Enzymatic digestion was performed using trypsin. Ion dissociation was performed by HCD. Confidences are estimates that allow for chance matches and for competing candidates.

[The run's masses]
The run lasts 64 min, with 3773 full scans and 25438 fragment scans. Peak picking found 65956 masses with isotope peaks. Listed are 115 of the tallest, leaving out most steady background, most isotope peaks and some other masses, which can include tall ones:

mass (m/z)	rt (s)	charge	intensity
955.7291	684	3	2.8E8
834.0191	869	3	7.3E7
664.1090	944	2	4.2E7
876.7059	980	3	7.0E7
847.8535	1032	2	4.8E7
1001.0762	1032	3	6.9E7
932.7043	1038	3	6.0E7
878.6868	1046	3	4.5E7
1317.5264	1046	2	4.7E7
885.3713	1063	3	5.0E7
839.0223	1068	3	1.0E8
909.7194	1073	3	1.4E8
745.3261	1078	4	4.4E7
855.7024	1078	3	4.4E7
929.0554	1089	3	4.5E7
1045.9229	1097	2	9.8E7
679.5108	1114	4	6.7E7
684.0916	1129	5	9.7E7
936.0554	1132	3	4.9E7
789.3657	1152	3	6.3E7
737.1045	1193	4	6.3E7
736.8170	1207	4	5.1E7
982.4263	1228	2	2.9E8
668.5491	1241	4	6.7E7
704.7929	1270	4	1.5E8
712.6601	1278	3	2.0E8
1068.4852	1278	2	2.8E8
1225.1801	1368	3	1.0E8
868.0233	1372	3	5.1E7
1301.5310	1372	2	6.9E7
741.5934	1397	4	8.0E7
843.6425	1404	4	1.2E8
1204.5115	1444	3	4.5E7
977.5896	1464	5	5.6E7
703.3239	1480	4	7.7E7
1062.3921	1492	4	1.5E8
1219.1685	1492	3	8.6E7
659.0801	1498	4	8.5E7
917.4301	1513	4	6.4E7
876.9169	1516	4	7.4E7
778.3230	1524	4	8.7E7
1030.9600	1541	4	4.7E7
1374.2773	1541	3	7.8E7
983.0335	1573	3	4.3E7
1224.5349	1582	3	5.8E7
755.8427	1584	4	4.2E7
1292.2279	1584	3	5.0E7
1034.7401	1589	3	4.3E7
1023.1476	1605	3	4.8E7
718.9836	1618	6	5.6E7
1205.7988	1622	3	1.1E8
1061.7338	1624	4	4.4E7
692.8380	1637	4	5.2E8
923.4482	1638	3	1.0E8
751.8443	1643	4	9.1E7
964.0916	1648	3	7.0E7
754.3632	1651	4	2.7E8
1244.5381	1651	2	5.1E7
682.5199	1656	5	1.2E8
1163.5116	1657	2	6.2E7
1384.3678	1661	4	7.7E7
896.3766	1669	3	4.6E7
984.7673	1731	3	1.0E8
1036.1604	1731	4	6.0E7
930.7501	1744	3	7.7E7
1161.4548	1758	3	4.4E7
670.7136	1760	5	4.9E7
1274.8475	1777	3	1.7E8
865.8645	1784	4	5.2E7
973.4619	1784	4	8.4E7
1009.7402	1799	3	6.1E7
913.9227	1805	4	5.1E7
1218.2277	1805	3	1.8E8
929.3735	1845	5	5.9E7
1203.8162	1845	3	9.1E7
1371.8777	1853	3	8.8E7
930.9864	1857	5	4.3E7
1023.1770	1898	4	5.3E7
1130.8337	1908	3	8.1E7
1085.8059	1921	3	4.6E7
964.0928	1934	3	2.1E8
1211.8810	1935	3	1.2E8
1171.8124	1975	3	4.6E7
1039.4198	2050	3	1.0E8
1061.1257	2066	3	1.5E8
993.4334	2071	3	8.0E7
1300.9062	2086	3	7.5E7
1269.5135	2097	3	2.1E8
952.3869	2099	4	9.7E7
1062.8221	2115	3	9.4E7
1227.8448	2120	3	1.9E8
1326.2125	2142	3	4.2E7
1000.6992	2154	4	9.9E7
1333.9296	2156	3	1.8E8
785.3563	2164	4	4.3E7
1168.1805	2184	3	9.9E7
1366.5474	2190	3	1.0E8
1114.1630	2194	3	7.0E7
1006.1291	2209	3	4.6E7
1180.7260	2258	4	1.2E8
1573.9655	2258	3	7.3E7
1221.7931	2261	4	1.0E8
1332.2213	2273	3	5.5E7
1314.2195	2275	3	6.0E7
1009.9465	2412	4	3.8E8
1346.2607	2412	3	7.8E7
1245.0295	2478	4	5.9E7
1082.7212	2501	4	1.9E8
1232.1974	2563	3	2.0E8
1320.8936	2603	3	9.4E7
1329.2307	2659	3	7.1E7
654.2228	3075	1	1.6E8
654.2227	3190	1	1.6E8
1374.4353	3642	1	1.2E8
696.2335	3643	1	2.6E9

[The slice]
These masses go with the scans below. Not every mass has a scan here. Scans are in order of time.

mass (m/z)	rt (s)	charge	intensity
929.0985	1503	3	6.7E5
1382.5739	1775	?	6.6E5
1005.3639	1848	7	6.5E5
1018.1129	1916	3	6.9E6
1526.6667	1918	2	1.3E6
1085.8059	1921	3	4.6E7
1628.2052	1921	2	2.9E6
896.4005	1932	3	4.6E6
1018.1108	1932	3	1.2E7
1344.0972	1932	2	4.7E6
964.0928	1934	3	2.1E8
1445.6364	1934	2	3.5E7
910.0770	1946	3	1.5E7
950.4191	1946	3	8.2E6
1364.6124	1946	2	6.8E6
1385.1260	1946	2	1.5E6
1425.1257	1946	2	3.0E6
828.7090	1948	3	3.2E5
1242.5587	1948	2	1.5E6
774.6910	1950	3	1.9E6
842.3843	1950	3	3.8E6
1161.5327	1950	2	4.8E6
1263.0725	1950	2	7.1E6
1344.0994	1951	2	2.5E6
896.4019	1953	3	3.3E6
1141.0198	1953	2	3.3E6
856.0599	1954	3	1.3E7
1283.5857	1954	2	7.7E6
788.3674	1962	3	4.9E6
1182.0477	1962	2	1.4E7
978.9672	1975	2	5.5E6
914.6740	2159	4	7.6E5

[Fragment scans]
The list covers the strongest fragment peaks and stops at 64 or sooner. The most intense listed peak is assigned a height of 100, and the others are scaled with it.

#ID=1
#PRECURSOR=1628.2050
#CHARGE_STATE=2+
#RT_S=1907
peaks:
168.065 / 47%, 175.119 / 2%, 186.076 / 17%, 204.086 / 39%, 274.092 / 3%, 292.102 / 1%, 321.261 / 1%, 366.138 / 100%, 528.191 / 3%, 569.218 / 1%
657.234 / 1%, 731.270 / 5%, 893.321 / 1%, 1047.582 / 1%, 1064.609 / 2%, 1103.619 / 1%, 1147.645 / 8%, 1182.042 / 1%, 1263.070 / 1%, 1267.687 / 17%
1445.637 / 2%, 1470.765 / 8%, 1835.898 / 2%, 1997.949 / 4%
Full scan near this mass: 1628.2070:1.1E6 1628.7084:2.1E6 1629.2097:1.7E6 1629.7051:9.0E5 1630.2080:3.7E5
Fragment matches: nothing assigned
Best hit: no reliable match

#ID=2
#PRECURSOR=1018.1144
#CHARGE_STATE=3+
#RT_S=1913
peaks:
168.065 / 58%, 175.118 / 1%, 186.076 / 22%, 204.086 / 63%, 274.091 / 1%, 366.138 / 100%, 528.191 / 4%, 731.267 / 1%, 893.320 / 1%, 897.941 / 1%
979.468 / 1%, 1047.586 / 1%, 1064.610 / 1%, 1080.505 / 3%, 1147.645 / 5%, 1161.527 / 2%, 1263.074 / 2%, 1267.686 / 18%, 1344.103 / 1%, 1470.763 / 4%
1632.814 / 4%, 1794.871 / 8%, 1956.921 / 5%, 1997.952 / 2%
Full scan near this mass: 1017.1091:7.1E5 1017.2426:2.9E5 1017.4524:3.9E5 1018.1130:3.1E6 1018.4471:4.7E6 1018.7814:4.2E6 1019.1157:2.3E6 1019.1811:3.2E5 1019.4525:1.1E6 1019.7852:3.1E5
Fragment matches: nothing assigned
Best hit: no confident match

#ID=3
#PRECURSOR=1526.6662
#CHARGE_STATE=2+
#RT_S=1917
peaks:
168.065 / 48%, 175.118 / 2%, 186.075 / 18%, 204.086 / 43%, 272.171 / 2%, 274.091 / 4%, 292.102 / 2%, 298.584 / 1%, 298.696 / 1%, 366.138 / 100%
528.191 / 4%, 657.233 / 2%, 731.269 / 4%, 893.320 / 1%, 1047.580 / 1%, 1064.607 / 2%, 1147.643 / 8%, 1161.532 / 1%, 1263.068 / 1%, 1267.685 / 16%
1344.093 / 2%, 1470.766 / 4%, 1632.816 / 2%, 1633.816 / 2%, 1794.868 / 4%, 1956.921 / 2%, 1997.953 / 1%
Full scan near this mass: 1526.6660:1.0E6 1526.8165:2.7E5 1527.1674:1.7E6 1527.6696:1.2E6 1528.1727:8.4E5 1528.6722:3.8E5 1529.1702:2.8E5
Fragment matches: nothing assigned
Best hit: unidentified

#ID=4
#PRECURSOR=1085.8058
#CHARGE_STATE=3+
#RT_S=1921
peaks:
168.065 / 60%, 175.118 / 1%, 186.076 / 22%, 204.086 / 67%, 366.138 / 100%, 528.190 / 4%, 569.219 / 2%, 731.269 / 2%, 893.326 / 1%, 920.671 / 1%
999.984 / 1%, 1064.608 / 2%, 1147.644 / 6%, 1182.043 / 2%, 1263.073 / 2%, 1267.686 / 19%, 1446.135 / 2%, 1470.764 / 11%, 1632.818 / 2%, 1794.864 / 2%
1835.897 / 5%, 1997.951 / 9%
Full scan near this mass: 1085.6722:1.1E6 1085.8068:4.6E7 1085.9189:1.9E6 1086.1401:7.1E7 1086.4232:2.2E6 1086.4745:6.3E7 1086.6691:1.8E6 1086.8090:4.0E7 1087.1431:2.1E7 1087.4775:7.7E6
Fragment matches: nothing assigned
Best hit: unknown

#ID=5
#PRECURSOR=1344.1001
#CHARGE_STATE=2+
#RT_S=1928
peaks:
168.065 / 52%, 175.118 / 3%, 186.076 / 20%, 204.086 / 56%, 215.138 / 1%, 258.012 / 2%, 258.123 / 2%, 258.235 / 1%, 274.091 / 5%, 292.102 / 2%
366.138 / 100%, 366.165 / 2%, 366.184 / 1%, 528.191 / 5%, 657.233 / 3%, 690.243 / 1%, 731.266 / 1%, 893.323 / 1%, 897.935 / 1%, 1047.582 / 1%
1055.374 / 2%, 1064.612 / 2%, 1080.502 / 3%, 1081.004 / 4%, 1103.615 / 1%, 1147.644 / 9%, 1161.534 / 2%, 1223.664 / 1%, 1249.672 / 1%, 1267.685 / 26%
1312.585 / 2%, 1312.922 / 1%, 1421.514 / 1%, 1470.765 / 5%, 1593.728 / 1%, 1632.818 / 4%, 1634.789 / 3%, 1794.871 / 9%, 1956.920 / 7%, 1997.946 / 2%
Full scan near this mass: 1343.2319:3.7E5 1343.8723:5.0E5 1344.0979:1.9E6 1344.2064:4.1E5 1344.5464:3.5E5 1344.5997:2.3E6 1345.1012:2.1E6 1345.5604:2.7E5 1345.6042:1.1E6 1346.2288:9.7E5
Fragment matches:
- y1 +R, 175.118
- b2 +TL, 215.138
- HexNAc-2H2O oxonium, 168.065
- HexNAc-H2O oxonium, 186.076
- HexNAc oxonium, 204.086
- HexHexNAc oxonium, 366.138
- Hex2HexNAc oxonium, 528.191
- Y4++, 897.935
- Y0, 1064.612
- Y1, 1267.685
- Y2, 1470.765
- Y3, 1632.818
- Y4, 1794.871
- Y5, 1956.920
Best hit: TLTLFNVTR, glycosylated (about 1623 Da of glycan, composition uncertain)
Estimated probability: 90%

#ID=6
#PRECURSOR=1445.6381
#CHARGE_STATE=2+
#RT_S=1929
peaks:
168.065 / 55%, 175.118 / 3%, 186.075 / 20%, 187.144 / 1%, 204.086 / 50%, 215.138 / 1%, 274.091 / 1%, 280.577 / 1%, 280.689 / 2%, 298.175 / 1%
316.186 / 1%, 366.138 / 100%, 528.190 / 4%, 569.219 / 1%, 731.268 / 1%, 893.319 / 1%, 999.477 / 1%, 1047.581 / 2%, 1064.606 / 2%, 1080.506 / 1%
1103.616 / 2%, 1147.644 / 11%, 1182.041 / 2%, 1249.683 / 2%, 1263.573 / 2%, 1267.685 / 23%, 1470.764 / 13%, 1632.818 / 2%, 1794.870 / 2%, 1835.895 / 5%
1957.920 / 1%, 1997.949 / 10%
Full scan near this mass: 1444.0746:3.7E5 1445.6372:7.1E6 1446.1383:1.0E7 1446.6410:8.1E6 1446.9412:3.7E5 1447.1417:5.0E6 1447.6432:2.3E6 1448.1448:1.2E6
Fragment matches:
- y1 +R, 175.118
- b2 +TL, 215.138
- b3 +T, 316.186
- b3-H2O, 298.175
- a2, 187.144
- HexNAc-2H2O oxonium, 168.065
- HexNAc-H2O oxonium, 186.075
- HexNAc oxonium, 204.086
- HexHexNAc oxonium, 366.138
- Hex2HexNAc oxonium, 528.190
- Y0, 1064.606
- Y1, 1267.685
- Y2, 1470.764
- Y3, 1632.818
- Y4, 1794.870
Best hit: TLTLFN(HexNAc5Hex5)VTR
Estimated probability: 90%

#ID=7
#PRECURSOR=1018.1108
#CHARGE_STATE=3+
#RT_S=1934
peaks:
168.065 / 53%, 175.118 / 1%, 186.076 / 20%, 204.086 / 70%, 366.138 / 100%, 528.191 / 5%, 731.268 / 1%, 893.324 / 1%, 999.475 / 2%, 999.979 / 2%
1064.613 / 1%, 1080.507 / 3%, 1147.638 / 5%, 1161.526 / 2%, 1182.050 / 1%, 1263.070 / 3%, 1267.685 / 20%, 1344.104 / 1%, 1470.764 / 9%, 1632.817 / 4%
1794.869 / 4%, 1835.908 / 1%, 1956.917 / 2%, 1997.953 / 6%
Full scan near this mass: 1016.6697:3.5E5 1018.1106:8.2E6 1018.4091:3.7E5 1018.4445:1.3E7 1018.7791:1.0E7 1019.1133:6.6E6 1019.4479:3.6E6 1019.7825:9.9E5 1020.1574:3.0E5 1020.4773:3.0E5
Fragment matches: nothing assigned
Best hit: unassigned

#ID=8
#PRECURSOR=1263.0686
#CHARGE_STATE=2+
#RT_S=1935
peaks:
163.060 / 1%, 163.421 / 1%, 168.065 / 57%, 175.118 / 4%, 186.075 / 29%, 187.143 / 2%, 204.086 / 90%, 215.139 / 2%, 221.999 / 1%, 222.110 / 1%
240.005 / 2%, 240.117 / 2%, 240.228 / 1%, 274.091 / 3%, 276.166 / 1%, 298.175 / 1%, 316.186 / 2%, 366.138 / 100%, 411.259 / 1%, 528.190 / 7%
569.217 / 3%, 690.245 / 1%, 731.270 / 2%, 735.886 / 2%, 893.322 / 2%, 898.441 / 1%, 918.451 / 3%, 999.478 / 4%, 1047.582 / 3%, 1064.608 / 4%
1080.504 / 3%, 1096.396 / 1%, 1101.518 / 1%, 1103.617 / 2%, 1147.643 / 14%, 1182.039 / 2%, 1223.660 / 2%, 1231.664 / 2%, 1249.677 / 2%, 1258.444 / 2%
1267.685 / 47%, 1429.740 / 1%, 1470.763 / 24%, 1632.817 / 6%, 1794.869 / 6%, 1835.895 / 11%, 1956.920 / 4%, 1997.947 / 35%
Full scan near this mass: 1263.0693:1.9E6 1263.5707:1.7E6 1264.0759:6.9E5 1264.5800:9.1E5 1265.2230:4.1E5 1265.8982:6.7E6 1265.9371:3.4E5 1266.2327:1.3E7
Fragment matches:
- y1 +R, 175.118
- y2 +T, 276.166
- b2 +TL, 215.139
- b3 +T, 316.186
- b3-H2O, 298.175
- b4-H2O, 411.259
- a2, 187.143
- HexNAc-2H2O oxonium, 168.065
- HexNAc-H2O oxonium, 186.075
- HexNAc oxonium, 204.086
- HexHexNAc oxonium, 366.138
- Hex2HexNAc oxonium, 528.190
- Y2++, 735.886
- Y0, 1064.608
- Y1, 1267.685
- Y2, 1470.763
- Y3, 1632.817
- Y4, 1794.869
- Y5, 1956.920
Best hit: TLTLFN(HexNAc4Hex4)VTR
Estimated probability: 90%

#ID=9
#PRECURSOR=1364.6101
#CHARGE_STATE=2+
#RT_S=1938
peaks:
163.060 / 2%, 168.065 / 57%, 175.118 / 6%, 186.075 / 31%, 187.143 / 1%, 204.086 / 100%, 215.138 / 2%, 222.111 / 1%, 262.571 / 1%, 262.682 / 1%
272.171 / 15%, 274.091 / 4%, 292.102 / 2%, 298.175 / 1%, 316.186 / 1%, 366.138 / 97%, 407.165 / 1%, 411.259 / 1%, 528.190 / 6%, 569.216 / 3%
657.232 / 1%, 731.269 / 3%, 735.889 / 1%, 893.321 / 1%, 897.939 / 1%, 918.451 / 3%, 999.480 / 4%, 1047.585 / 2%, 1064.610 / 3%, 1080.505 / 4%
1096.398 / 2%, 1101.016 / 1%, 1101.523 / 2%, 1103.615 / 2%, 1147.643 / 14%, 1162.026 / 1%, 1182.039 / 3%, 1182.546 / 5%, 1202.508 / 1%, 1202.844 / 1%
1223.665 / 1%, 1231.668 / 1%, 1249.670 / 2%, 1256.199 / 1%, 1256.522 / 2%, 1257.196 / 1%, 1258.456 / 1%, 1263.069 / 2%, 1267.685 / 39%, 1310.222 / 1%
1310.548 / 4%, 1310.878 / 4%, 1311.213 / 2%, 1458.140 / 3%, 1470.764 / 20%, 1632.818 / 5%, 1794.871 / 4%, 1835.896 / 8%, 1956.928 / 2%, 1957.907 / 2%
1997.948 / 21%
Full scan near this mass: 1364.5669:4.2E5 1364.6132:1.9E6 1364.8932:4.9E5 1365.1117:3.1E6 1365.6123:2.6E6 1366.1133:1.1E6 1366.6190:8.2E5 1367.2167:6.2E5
Fragment matches:
- y1 +R, 175.118
- b2 +TL, 215.138
- b3 +T, 316.186
- b3-H2O, 298.175
- b4-H2O, 411.259
- a2, 187.143
- HexNAc-2H2O oxonium, 168.065
- HexNAc-H2O oxonium, 186.075
- HexNAc oxonium, 204.086
- HexHexNAc oxonium, 366.138
- Hex2HexNAc oxonium, 528.190
- Y2++, 735.889
- Y4++, 897.939
- Y0, 1064.610
- Y1, 1267.685
- Y2, 1470.764
- Y3, 1632.818
- Y4, 1794.871
- Y5, 1956.928
Best hit: TLTLFNVTR with an N-glycan of about 1664 Da, composition not settled
Estimated probability: 90%

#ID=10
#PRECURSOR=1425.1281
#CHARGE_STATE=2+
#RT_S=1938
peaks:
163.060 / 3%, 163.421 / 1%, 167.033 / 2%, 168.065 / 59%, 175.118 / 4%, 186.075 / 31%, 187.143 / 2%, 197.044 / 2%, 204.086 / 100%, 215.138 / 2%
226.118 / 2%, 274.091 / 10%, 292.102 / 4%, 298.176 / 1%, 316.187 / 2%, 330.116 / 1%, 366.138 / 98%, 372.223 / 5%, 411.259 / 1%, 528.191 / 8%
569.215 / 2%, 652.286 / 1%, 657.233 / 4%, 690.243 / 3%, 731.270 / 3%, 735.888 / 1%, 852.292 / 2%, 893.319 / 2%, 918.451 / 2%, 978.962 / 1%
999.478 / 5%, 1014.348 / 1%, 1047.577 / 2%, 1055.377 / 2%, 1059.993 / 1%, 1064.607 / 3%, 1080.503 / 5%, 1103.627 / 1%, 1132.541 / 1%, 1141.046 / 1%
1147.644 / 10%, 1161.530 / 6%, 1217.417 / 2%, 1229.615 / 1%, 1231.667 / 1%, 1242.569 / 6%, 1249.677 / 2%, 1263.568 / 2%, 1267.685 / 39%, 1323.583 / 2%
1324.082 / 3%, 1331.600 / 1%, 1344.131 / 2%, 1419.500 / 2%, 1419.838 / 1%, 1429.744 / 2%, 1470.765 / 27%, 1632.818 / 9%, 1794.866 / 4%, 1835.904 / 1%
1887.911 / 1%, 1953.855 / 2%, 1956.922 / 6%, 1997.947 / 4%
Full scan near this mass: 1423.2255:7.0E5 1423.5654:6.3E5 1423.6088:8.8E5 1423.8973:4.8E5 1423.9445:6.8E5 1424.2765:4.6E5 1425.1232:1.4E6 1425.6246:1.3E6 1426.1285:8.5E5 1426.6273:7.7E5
Fragment matches:
- y1 +R, 175.118
- b2 +TL, 215.138
- b3 +T, 316.187
- b3-H2O, 298.176
- b4-H2O, 411.259
- a2, 187.143
- HexNAc-2H2O oxonium, 168.065
- HexNAc-H2O oxonium, 186.075
- HexNAc oxonium, 204.086
- HexHexNAc oxonium, 366.138
- Hex2HexNAc oxonium, 528.191
- Y2++, 735.888
- Y5++, 978.962
- Y0, 1064.607
- Y1, 1267.685
- Y2, 1470.765
- Y3, 1632.818
- Y4, 1794.866
- Y5, 1956.922
Best hit: TLTLFNVTR carrying about 1785 Da of N-glycan of unsettled composition
Estimated probability: 90%

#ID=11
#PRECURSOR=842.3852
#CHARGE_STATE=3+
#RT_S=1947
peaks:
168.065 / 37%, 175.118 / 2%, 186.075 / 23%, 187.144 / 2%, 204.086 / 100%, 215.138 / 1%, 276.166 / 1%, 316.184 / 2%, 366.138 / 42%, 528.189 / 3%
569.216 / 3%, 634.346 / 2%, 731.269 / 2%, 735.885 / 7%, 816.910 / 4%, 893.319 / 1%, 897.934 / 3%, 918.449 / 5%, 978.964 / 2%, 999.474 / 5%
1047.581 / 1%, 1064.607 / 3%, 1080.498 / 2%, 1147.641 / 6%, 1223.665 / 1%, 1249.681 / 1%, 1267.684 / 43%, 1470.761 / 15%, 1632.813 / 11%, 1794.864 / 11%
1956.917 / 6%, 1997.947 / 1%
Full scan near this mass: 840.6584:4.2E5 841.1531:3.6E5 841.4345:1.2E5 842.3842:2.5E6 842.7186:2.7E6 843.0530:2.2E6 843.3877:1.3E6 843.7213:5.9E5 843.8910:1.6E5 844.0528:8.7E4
Fragment matches:
- y1 +R, 175.118
- y2 +T, 276.166
- b2 +TL, 215.138
- b3 +T, 316.184
- a2, 187.144
- HexNAc-2H2O oxonium, 168.065
- HexNAc-H2O oxonium, 186.075
- HexNAc oxonium, 204.086
- HexHexNAc oxonium, 366.138
- Hex2HexNAc oxonium, 528.189
- Y1++, 634.346
- Y2++, 735.885
- Y3++, 816.910
- Y4++, 897.934
- Y5++, 978.964
- Y0, 1064.607
- Y1, 1267.684
- Y2, 1470.761
- Y3, 1632.813
- Y4, 1794.864
- Y5, 1956.917
Best hit: TLTLFN(HexNAc4Hex4)VTR
Estimated probability: 90%

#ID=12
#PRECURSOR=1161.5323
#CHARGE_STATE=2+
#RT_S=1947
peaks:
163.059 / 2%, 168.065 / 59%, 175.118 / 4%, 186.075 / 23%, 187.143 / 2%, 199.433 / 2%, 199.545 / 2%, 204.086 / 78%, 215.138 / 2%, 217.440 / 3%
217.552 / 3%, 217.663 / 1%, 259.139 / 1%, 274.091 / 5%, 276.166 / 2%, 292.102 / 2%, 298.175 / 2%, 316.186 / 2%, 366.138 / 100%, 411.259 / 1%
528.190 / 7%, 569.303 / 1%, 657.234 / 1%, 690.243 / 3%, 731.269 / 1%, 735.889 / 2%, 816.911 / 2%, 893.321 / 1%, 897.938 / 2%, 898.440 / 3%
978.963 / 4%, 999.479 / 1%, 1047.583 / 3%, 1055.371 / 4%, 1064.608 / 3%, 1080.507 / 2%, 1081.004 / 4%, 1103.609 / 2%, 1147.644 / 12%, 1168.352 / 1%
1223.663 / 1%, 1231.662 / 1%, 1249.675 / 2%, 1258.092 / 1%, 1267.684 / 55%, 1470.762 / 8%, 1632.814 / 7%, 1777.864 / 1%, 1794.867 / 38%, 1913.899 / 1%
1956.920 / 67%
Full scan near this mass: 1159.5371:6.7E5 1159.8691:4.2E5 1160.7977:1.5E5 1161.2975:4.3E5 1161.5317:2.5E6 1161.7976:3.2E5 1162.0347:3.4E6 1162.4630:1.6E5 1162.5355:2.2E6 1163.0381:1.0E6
Fragment matches:
- y1 +R, 175.118
- y2 +T, 276.166
- b2 +TL, 215.138
- b3 +T, 316.186
- y2-NH3, 259.139
- b3-H2O, 298.175
- b4-H2O, 411.259
- a2, 187.143
- HexNAc-2H2O oxonium, 168.065
- HexNAc-H2O oxonium, 186.075
- HexNAc oxonium, 204.086
- HexHexNAc oxonium, 366.138
- Hex2HexNAc oxonium, 528.190
- Y2++, 735.889
- Y3++, 816.911
- Y4++, 897.938
- Y5++, 978.963
- Y0, 1064.608
- Y1, 1267.684
- Y2, 1470.762
- Y3, 1632.814
- Y4, 1794.867
- Y5, 1956.920
- Y4++ M+1, 898.440
Best hit: TLTLFNVTR with an N-glycan of about 1257 Da, composition not settled
Estimated probability: 90%

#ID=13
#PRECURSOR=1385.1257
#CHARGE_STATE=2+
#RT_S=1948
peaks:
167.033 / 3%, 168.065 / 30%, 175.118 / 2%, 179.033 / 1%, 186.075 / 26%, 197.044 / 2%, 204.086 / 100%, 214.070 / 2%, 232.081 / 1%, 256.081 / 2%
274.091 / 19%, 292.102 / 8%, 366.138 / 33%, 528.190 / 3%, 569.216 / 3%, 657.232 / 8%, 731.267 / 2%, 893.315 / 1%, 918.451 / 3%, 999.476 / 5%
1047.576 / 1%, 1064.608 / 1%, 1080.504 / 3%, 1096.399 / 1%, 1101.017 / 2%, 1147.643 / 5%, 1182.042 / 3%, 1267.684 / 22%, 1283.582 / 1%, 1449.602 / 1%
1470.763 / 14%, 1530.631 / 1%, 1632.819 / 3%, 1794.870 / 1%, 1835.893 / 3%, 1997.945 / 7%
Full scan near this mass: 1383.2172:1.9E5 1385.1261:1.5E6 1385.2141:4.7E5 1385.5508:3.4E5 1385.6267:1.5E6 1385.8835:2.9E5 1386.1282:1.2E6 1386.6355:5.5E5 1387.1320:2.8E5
Fragment matches: nothing assigned
Best hit: no confident match

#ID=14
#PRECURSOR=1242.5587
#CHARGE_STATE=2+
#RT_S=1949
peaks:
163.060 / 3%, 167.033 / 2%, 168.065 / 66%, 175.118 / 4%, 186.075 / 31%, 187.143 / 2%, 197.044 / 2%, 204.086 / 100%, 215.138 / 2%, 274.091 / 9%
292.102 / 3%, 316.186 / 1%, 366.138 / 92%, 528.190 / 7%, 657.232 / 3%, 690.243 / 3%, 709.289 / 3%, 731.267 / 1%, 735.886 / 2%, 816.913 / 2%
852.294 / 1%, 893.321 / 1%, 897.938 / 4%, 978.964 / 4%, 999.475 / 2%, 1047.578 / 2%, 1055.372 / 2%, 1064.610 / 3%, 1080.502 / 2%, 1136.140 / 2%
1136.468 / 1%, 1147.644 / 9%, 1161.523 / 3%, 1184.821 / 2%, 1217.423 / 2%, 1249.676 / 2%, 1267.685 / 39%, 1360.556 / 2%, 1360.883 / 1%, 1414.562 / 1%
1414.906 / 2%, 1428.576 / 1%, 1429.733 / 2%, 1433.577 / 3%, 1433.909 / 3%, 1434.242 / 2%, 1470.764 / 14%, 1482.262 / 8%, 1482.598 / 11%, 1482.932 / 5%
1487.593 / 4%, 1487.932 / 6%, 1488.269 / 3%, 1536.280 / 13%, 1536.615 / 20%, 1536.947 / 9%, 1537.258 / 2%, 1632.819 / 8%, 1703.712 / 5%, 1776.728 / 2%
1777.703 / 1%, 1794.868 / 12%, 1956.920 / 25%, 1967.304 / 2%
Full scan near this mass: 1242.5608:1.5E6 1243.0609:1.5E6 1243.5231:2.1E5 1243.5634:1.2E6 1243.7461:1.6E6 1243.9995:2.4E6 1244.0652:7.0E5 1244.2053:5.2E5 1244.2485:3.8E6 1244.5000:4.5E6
Fragment matches:
- y1 +R, 175.118
- b2 +TL, 215.138
- b3 +T, 316.186
- a2, 187.143
- HexNAc-2H2O oxonium, 168.065
- HexNAc-H2O oxonium, 186.075
- HexNAc oxonium, 204.086
- HexHexNAc oxonium, 366.138
- Hex2HexNAc oxonium, 528.190
- Y2++, 735.886
- Y3++, 816.913
- Y4++, 897.938
- Y5++, 978.964
- Y0, 1064.610
- Y1, 1267.685
- Y2, 1470.764
- Y3, 1632.819
- Y4, 1794.868
- Y5, 1956.920
Best hit: TLTLFNVTR with an N-glycan of about 1420 Da, composition not settled
Estimated probability: 90%

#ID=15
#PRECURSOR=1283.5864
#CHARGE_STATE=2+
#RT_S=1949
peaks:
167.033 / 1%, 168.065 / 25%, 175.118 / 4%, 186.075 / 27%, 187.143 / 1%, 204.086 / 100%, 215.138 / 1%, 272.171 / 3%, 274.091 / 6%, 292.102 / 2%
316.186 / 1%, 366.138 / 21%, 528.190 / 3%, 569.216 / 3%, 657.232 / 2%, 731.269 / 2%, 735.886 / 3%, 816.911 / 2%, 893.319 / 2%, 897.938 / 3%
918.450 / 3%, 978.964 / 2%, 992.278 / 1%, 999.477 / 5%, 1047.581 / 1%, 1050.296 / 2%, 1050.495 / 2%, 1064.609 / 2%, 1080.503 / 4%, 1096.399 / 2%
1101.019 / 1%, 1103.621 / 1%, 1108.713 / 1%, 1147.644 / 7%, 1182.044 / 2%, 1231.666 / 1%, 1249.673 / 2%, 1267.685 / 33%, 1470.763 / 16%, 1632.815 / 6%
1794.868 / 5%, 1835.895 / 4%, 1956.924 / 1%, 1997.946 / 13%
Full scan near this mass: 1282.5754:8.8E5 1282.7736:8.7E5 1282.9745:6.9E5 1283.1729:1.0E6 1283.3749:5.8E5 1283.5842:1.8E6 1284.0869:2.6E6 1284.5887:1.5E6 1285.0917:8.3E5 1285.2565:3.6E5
Fragment matches:
- y1 +R, 175.118
- b2 +TL, 215.138
- b3 +T, 316.186
- a2, 187.143
- HexNAc-2H2O oxonium, 168.065
- HexNAc-H2O oxonium, 186.075
- HexNAc oxonium, 204.086
- HexHexNAc oxonium, 366.138
- Hex2HexNAc oxonium, 528.190
- Y2++, 735.886
- Y3++, 816.911
- Y4++, 897.938
- Y5++, 978.964
- Y0, 1064.609
- Y1, 1267.685
- Y2, 1470.763
- Y3, 1632.815
- Y4, 1794.868
- Y5, 1956.924
Best hit: TLTLFNVTR plus an N-glycan near 1502 Da; its composition is open
Estimated probability: 90%

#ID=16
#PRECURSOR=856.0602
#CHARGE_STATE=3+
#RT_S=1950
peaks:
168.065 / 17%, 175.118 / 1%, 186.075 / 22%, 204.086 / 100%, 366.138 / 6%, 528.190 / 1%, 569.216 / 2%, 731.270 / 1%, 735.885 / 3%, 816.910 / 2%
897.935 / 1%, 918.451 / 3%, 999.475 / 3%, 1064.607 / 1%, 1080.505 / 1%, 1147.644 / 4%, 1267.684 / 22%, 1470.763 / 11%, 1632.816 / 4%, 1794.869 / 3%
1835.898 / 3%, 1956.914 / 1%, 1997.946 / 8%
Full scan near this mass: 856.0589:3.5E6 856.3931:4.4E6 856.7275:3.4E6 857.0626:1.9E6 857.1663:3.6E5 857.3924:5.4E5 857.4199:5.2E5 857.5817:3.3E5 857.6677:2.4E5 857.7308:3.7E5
Fragment matches: nothing assigned
Best hit: none found

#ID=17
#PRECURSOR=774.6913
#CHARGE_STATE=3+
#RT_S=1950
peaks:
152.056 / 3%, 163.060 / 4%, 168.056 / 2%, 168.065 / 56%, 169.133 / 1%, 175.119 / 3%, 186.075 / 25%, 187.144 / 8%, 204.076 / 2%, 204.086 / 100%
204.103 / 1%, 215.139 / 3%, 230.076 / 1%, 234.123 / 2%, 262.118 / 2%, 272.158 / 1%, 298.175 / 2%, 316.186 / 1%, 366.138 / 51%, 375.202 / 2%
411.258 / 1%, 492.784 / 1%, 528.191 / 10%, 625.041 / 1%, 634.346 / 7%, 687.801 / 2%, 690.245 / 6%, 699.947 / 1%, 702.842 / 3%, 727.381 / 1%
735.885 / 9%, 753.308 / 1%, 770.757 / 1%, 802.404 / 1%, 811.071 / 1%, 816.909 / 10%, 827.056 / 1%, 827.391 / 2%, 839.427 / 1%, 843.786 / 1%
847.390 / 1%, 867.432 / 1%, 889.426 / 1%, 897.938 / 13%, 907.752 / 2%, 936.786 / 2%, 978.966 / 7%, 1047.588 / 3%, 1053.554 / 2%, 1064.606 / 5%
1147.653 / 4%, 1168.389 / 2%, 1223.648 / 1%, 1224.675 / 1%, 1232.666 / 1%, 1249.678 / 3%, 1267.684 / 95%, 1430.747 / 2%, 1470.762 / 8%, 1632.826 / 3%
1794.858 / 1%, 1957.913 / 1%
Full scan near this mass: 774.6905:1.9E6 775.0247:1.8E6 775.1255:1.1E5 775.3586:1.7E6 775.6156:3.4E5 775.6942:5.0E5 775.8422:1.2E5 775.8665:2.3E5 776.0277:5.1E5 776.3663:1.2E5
Fragment matches:
- y1 +R, 175.119
- b2 +TL, 215.139
- b3 +T, 316.186
- b3-H2O, 298.175
- b4-H2O, 411.258
- a2, 187.144
- HexNAc-2H2O oxonium, 168.065
- HexNAc-H2O oxonium, 186.075
- HexNAc oxonium, 204.086
- HexHexNAc oxonium, 366.138
- Hex2HexNAc oxonium, 528.191
- Y1++, 634.346
- Y2++, 735.885
- Y3++, 816.909
- Y4++, 897.938
- Y5++, 978.966
- Y0, 1064.606
- Y1, 1267.684
- Y2, 1470.762
- Y3, 1632.826
- Y4, 1794.858
- internal-FN-CO, 234.123
- internal-FN, 262.118
- internal-LFN, 375.202
Best hit: TLTLFN(HexNAc3Hex4)VTR
Estimated probability: 90%

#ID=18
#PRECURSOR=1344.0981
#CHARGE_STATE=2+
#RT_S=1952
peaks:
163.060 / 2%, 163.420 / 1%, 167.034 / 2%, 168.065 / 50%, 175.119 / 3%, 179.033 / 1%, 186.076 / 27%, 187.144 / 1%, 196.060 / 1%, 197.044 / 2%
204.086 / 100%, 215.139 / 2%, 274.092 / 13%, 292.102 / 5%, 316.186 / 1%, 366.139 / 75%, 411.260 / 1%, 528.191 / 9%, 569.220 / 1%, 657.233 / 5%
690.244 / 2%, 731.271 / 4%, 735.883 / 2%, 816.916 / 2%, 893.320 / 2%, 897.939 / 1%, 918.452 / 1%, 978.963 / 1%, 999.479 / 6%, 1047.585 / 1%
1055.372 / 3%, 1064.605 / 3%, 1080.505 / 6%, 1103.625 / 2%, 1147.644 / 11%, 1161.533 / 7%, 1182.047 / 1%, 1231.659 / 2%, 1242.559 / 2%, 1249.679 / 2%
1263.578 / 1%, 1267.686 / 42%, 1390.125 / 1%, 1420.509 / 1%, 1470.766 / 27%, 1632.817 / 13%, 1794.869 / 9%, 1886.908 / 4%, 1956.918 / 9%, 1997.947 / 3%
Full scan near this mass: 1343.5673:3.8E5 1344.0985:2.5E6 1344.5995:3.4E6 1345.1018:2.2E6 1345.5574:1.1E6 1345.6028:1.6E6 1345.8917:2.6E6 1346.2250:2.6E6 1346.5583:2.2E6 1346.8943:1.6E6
Fragment matches:
- y1 +R, 175.119
- b2 +TL, 215.139
- b3 +T, 316.186
- b4-H2O, 411.260
- a2, 187.144
- HexNAc-2H2O oxonium, 168.065
- HexNAc-H2O oxonium, 186.076
- HexNAc oxonium, 204.086
- HexHexNAc oxonium, 366.139
- Hex2HexNAc oxonium, 528.191
- Y2++, 735.883
- Y3++, 816.916
- Y4++, 897.939
- Y5++, 978.963
- Y0, 1064.605
- Y1, 1267.686
- Y2, 1470.766
- Y3, 1632.817
- Y4, 1794.869
- Y5, 1956.918
Best hit: TLTLFNVTR plus an N-glycan near 1623 Da; its composition is open
Estimated probability: 90%

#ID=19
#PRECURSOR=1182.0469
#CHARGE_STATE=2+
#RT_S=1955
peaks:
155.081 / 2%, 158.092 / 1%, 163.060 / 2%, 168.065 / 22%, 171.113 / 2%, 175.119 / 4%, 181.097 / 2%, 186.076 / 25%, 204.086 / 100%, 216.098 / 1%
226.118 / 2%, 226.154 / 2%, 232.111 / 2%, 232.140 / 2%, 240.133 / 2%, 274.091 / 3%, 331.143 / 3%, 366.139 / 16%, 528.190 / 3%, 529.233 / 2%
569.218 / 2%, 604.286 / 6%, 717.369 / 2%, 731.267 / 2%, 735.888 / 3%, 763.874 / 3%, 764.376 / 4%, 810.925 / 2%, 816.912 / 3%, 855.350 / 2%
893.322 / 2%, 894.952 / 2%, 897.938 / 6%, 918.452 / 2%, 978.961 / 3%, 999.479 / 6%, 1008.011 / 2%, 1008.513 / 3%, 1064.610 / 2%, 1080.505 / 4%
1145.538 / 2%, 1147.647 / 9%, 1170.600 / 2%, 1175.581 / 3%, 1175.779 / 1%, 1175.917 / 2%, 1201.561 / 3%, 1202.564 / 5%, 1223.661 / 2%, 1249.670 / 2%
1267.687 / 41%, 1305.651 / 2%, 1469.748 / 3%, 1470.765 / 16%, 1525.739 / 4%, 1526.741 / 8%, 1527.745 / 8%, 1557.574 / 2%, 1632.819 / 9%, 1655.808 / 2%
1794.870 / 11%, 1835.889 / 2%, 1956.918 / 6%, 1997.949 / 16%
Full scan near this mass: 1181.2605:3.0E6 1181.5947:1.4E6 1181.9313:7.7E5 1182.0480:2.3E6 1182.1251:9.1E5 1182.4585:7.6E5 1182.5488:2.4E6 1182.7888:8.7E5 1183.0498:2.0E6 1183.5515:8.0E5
Fragment matches: nothing assigned
Best hit: unknown

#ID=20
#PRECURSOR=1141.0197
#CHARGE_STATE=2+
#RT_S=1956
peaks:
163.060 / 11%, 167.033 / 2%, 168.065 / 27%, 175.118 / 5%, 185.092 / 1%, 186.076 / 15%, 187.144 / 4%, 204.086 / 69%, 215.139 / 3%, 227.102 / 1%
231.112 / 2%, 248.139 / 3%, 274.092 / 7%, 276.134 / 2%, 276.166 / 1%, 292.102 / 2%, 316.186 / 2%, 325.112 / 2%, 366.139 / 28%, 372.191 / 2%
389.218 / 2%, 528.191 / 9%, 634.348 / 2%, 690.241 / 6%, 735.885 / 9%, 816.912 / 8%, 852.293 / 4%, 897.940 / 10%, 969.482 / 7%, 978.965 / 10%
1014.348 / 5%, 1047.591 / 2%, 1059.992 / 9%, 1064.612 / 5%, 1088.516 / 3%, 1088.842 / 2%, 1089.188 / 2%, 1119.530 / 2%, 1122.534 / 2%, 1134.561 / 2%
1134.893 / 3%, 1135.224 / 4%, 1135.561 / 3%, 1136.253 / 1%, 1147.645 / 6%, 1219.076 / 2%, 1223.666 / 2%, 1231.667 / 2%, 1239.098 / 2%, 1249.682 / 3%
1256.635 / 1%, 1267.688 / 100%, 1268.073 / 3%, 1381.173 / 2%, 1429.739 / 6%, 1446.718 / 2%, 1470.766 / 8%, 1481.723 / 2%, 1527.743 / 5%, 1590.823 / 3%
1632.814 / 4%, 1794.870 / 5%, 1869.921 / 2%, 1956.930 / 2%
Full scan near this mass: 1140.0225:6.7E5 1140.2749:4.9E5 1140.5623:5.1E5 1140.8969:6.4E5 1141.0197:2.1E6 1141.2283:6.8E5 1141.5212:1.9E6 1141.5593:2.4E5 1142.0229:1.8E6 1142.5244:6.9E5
Fragment matches:
- y1 +R, 175.118
- y2 +T, 276.166
- b2 +TL, 215.139
- b3 +T, 316.186
- a2, 187.144
- HexNAc-2H2O oxonium, 168.065
- HexNAc-H2O oxonium, 186.076
- HexNAc oxonium, 204.086
- HexHexNAc oxonium, 366.139
- Hex2HexNAc oxonium, 528.191
- Y1++, 634.348
- Y2++, 735.885
- Y3++, 816.912
- Y4++, 897.940
- Y5++, 978.965
- Y0, 1064.612
- Y1, 1267.688
- Y2, 1470.766
- Y3, 1632.814
- Y4, 1794.870
- Y5, 1956.930
Best hit: TLTLFNVTR, glycosylated (about 1216 Da of glycan, composition uncertain)
Estimated probability: 90%

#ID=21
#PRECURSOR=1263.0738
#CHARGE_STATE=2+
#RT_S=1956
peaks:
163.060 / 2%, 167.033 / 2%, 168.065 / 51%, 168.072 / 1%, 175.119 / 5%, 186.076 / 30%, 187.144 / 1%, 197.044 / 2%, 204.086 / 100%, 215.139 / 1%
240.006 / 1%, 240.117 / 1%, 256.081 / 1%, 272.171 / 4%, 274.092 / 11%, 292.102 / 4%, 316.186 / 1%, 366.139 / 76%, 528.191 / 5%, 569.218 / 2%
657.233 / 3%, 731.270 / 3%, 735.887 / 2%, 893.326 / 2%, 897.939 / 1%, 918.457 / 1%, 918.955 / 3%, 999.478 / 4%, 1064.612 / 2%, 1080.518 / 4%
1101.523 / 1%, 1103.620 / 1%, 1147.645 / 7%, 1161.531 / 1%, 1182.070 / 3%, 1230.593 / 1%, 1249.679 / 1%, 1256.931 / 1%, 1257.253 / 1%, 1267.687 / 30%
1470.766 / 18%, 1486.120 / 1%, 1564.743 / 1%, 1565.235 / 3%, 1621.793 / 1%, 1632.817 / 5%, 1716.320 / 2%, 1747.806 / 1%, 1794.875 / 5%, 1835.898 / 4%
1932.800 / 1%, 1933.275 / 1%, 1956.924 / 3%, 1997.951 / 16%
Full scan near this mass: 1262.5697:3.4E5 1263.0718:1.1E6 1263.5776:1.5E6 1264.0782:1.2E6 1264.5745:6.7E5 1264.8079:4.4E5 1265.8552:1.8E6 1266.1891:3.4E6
Fragment matches:
- y1 +R, 175.119
- b2 +TL, 215.139
- b3 +T, 316.186
- a2, 187.144
- HexNAc-2H2O oxonium, 168.065
- HexNAc-H2O oxonium, 186.076
- HexNAc oxonium, 204.086
- HexHexNAc oxonium, 366.139
- Hex2HexNAc oxonium, 528.191
- Y2++, 735.887
- Y4++, 897.939
- Y0, 1064.612
- Y1, 1267.687
- Y2, 1470.766
- Y3, 1632.817
- Y4, 1794.875
- Y5, 1956.924
Best hit: TLTLFNVTR plus an N-glycan near 1461 Da; its composition is open
Estimated probability: 90%

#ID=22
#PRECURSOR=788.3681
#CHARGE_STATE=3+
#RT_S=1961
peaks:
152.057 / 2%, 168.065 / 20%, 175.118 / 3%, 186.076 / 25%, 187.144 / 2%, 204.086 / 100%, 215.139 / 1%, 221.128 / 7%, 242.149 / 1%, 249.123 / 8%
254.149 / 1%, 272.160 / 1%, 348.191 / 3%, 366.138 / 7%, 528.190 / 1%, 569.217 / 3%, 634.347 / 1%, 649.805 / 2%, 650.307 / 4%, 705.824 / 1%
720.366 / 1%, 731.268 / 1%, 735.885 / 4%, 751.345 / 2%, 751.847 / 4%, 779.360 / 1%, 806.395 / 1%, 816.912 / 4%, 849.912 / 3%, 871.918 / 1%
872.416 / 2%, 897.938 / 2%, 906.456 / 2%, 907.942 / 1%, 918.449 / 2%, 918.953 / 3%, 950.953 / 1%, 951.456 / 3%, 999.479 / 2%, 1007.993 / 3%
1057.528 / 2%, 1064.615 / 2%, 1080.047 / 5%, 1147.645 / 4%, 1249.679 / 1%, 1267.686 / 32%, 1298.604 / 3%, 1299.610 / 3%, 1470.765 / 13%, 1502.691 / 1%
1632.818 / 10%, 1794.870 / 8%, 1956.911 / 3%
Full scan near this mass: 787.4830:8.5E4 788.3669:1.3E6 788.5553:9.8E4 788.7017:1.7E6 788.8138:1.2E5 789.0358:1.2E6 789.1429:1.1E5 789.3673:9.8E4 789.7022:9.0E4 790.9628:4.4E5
Fragment matches:
- y1 +R, 175.118
- b2 +TL, 215.139
- a2, 187.144
- HexNAc-2H2O oxonium, 168.065
- HexNAc-H2O oxonium, 186.076
- HexNAc oxonium, 204.086
- HexHexNAc oxonium, 366.138
- Hex2HexNAc oxonium, 528.190
- Y1++, 634.347
- Y2++, 735.885
- Y3++, 816.912
- Y4++, 897.938
- Y0, 1064.615
- Y1, 1267.686
- Y2, 1470.765
- Y3, 1632.818
- Y4, 1794.870
- Y5, 1956.911
Best hit: TLTLFN(HexNAc4Hex3)VTR
Estimated probability: 90%

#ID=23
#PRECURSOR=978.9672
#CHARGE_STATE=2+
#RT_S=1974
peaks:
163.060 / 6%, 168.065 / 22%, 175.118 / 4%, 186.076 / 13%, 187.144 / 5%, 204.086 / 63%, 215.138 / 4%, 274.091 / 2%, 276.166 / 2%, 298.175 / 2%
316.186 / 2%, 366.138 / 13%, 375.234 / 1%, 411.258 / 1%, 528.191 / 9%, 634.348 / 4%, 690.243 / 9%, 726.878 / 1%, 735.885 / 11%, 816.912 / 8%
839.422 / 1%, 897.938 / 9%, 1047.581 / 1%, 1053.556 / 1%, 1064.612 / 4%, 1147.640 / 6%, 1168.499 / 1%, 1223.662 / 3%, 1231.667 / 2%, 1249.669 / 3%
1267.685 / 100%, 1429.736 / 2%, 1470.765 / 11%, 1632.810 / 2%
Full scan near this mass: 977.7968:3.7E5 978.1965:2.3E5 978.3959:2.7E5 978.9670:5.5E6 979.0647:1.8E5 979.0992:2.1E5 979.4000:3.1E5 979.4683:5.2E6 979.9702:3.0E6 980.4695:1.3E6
Fragment matches:
- y1 +R, 175.118
- y2 +T, 276.166
- y3 +V, 375.234
- b2 +TL, 215.138
- b3 +T, 316.186
- b3-H2O, 298.175
- b4-H2O, 411.258
- a2, 187.144
- HexNAc-2H2O oxonium, 168.065
- HexNAc-H2O oxonium, 186.076
- HexNAc oxonium, 204.086
- HexHexNAc oxonium, 366.138
- Hex2HexNAc oxonium, 528.191
- Y1++, 634.348
- Y2++, 735.885
- Y3++, 816.912
- Y4++, 897.938
- Y0, 1064.612
- Y1, 1267.685
- Y2, 1470.765
- Y3, 1632.810
Best hit: TLTLFN(HexNAc2Hex3)VTR
Estimated probability: 90%

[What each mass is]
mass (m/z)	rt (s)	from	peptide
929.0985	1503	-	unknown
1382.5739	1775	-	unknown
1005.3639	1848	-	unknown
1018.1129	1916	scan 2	unknown
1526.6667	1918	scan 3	unknown
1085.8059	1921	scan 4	unknown
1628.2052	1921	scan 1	unknown
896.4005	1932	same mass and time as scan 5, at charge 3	TLTLFNVTR with an N-glycan of about 1623 Da, composition not settled
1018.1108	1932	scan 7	unknown
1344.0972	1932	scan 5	TLTLFNVTR plus an N-glycan near 1623 Da; its composition is open
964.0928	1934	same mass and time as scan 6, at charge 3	TLTLFN(HexNAc5Hex5)VTR
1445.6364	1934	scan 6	TLTLFN(HexNAc5Hex5)VTR
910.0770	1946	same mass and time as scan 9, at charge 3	TLTLFNVTR with an N-glycan of about 1664 Da, composition not settled
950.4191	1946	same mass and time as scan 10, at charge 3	TLTLFNVTR plus an N-glycan near 1785 Da; its composition is open
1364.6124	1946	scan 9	TLTLFNVTR with an N-glycan of about 1664 Da, composition not settled
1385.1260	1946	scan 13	unknown
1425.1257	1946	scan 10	TLTLFNVTR, glycosylated (about 1785 Da of glycan, composition uncertain)
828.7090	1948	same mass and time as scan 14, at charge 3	TLTLFNVTR, glycosylated (about 1420 Da of glycan, composition uncertain)
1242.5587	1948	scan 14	TLTLFNVTR plus an N-glycan near 1420 Da; its composition is open
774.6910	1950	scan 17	TLTLFN(HexNAc3Hex4)VTR
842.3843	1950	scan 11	TLTLFN(HexNAc4Hex4)VTR
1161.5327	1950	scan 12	TLTLFNVTR with an N-glycan of about 1257 Da, composition not settled
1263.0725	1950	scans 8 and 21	TLTLFN(HexNAc4Hex4)VTR
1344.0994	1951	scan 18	TLTLFNVTR carrying about 1623 Da of N-glycan of unsettled composition
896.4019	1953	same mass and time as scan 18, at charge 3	TLTLFNVTR carrying about 1623 Da of N-glycan of unsettled composition
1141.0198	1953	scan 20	TLTLFNVTR, glycosylated (about 1216 Da of glycan, composition uncertain)
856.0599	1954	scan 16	unknown
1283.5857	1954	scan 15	TLTLFNVTR with an N-glycan of about 1502 Da, composition not settled
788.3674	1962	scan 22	TLTLFN(HexNAc4Hex3)VTR
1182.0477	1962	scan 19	unknown
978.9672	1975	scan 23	TLTLFN(HexNAc2Hex3)VTR
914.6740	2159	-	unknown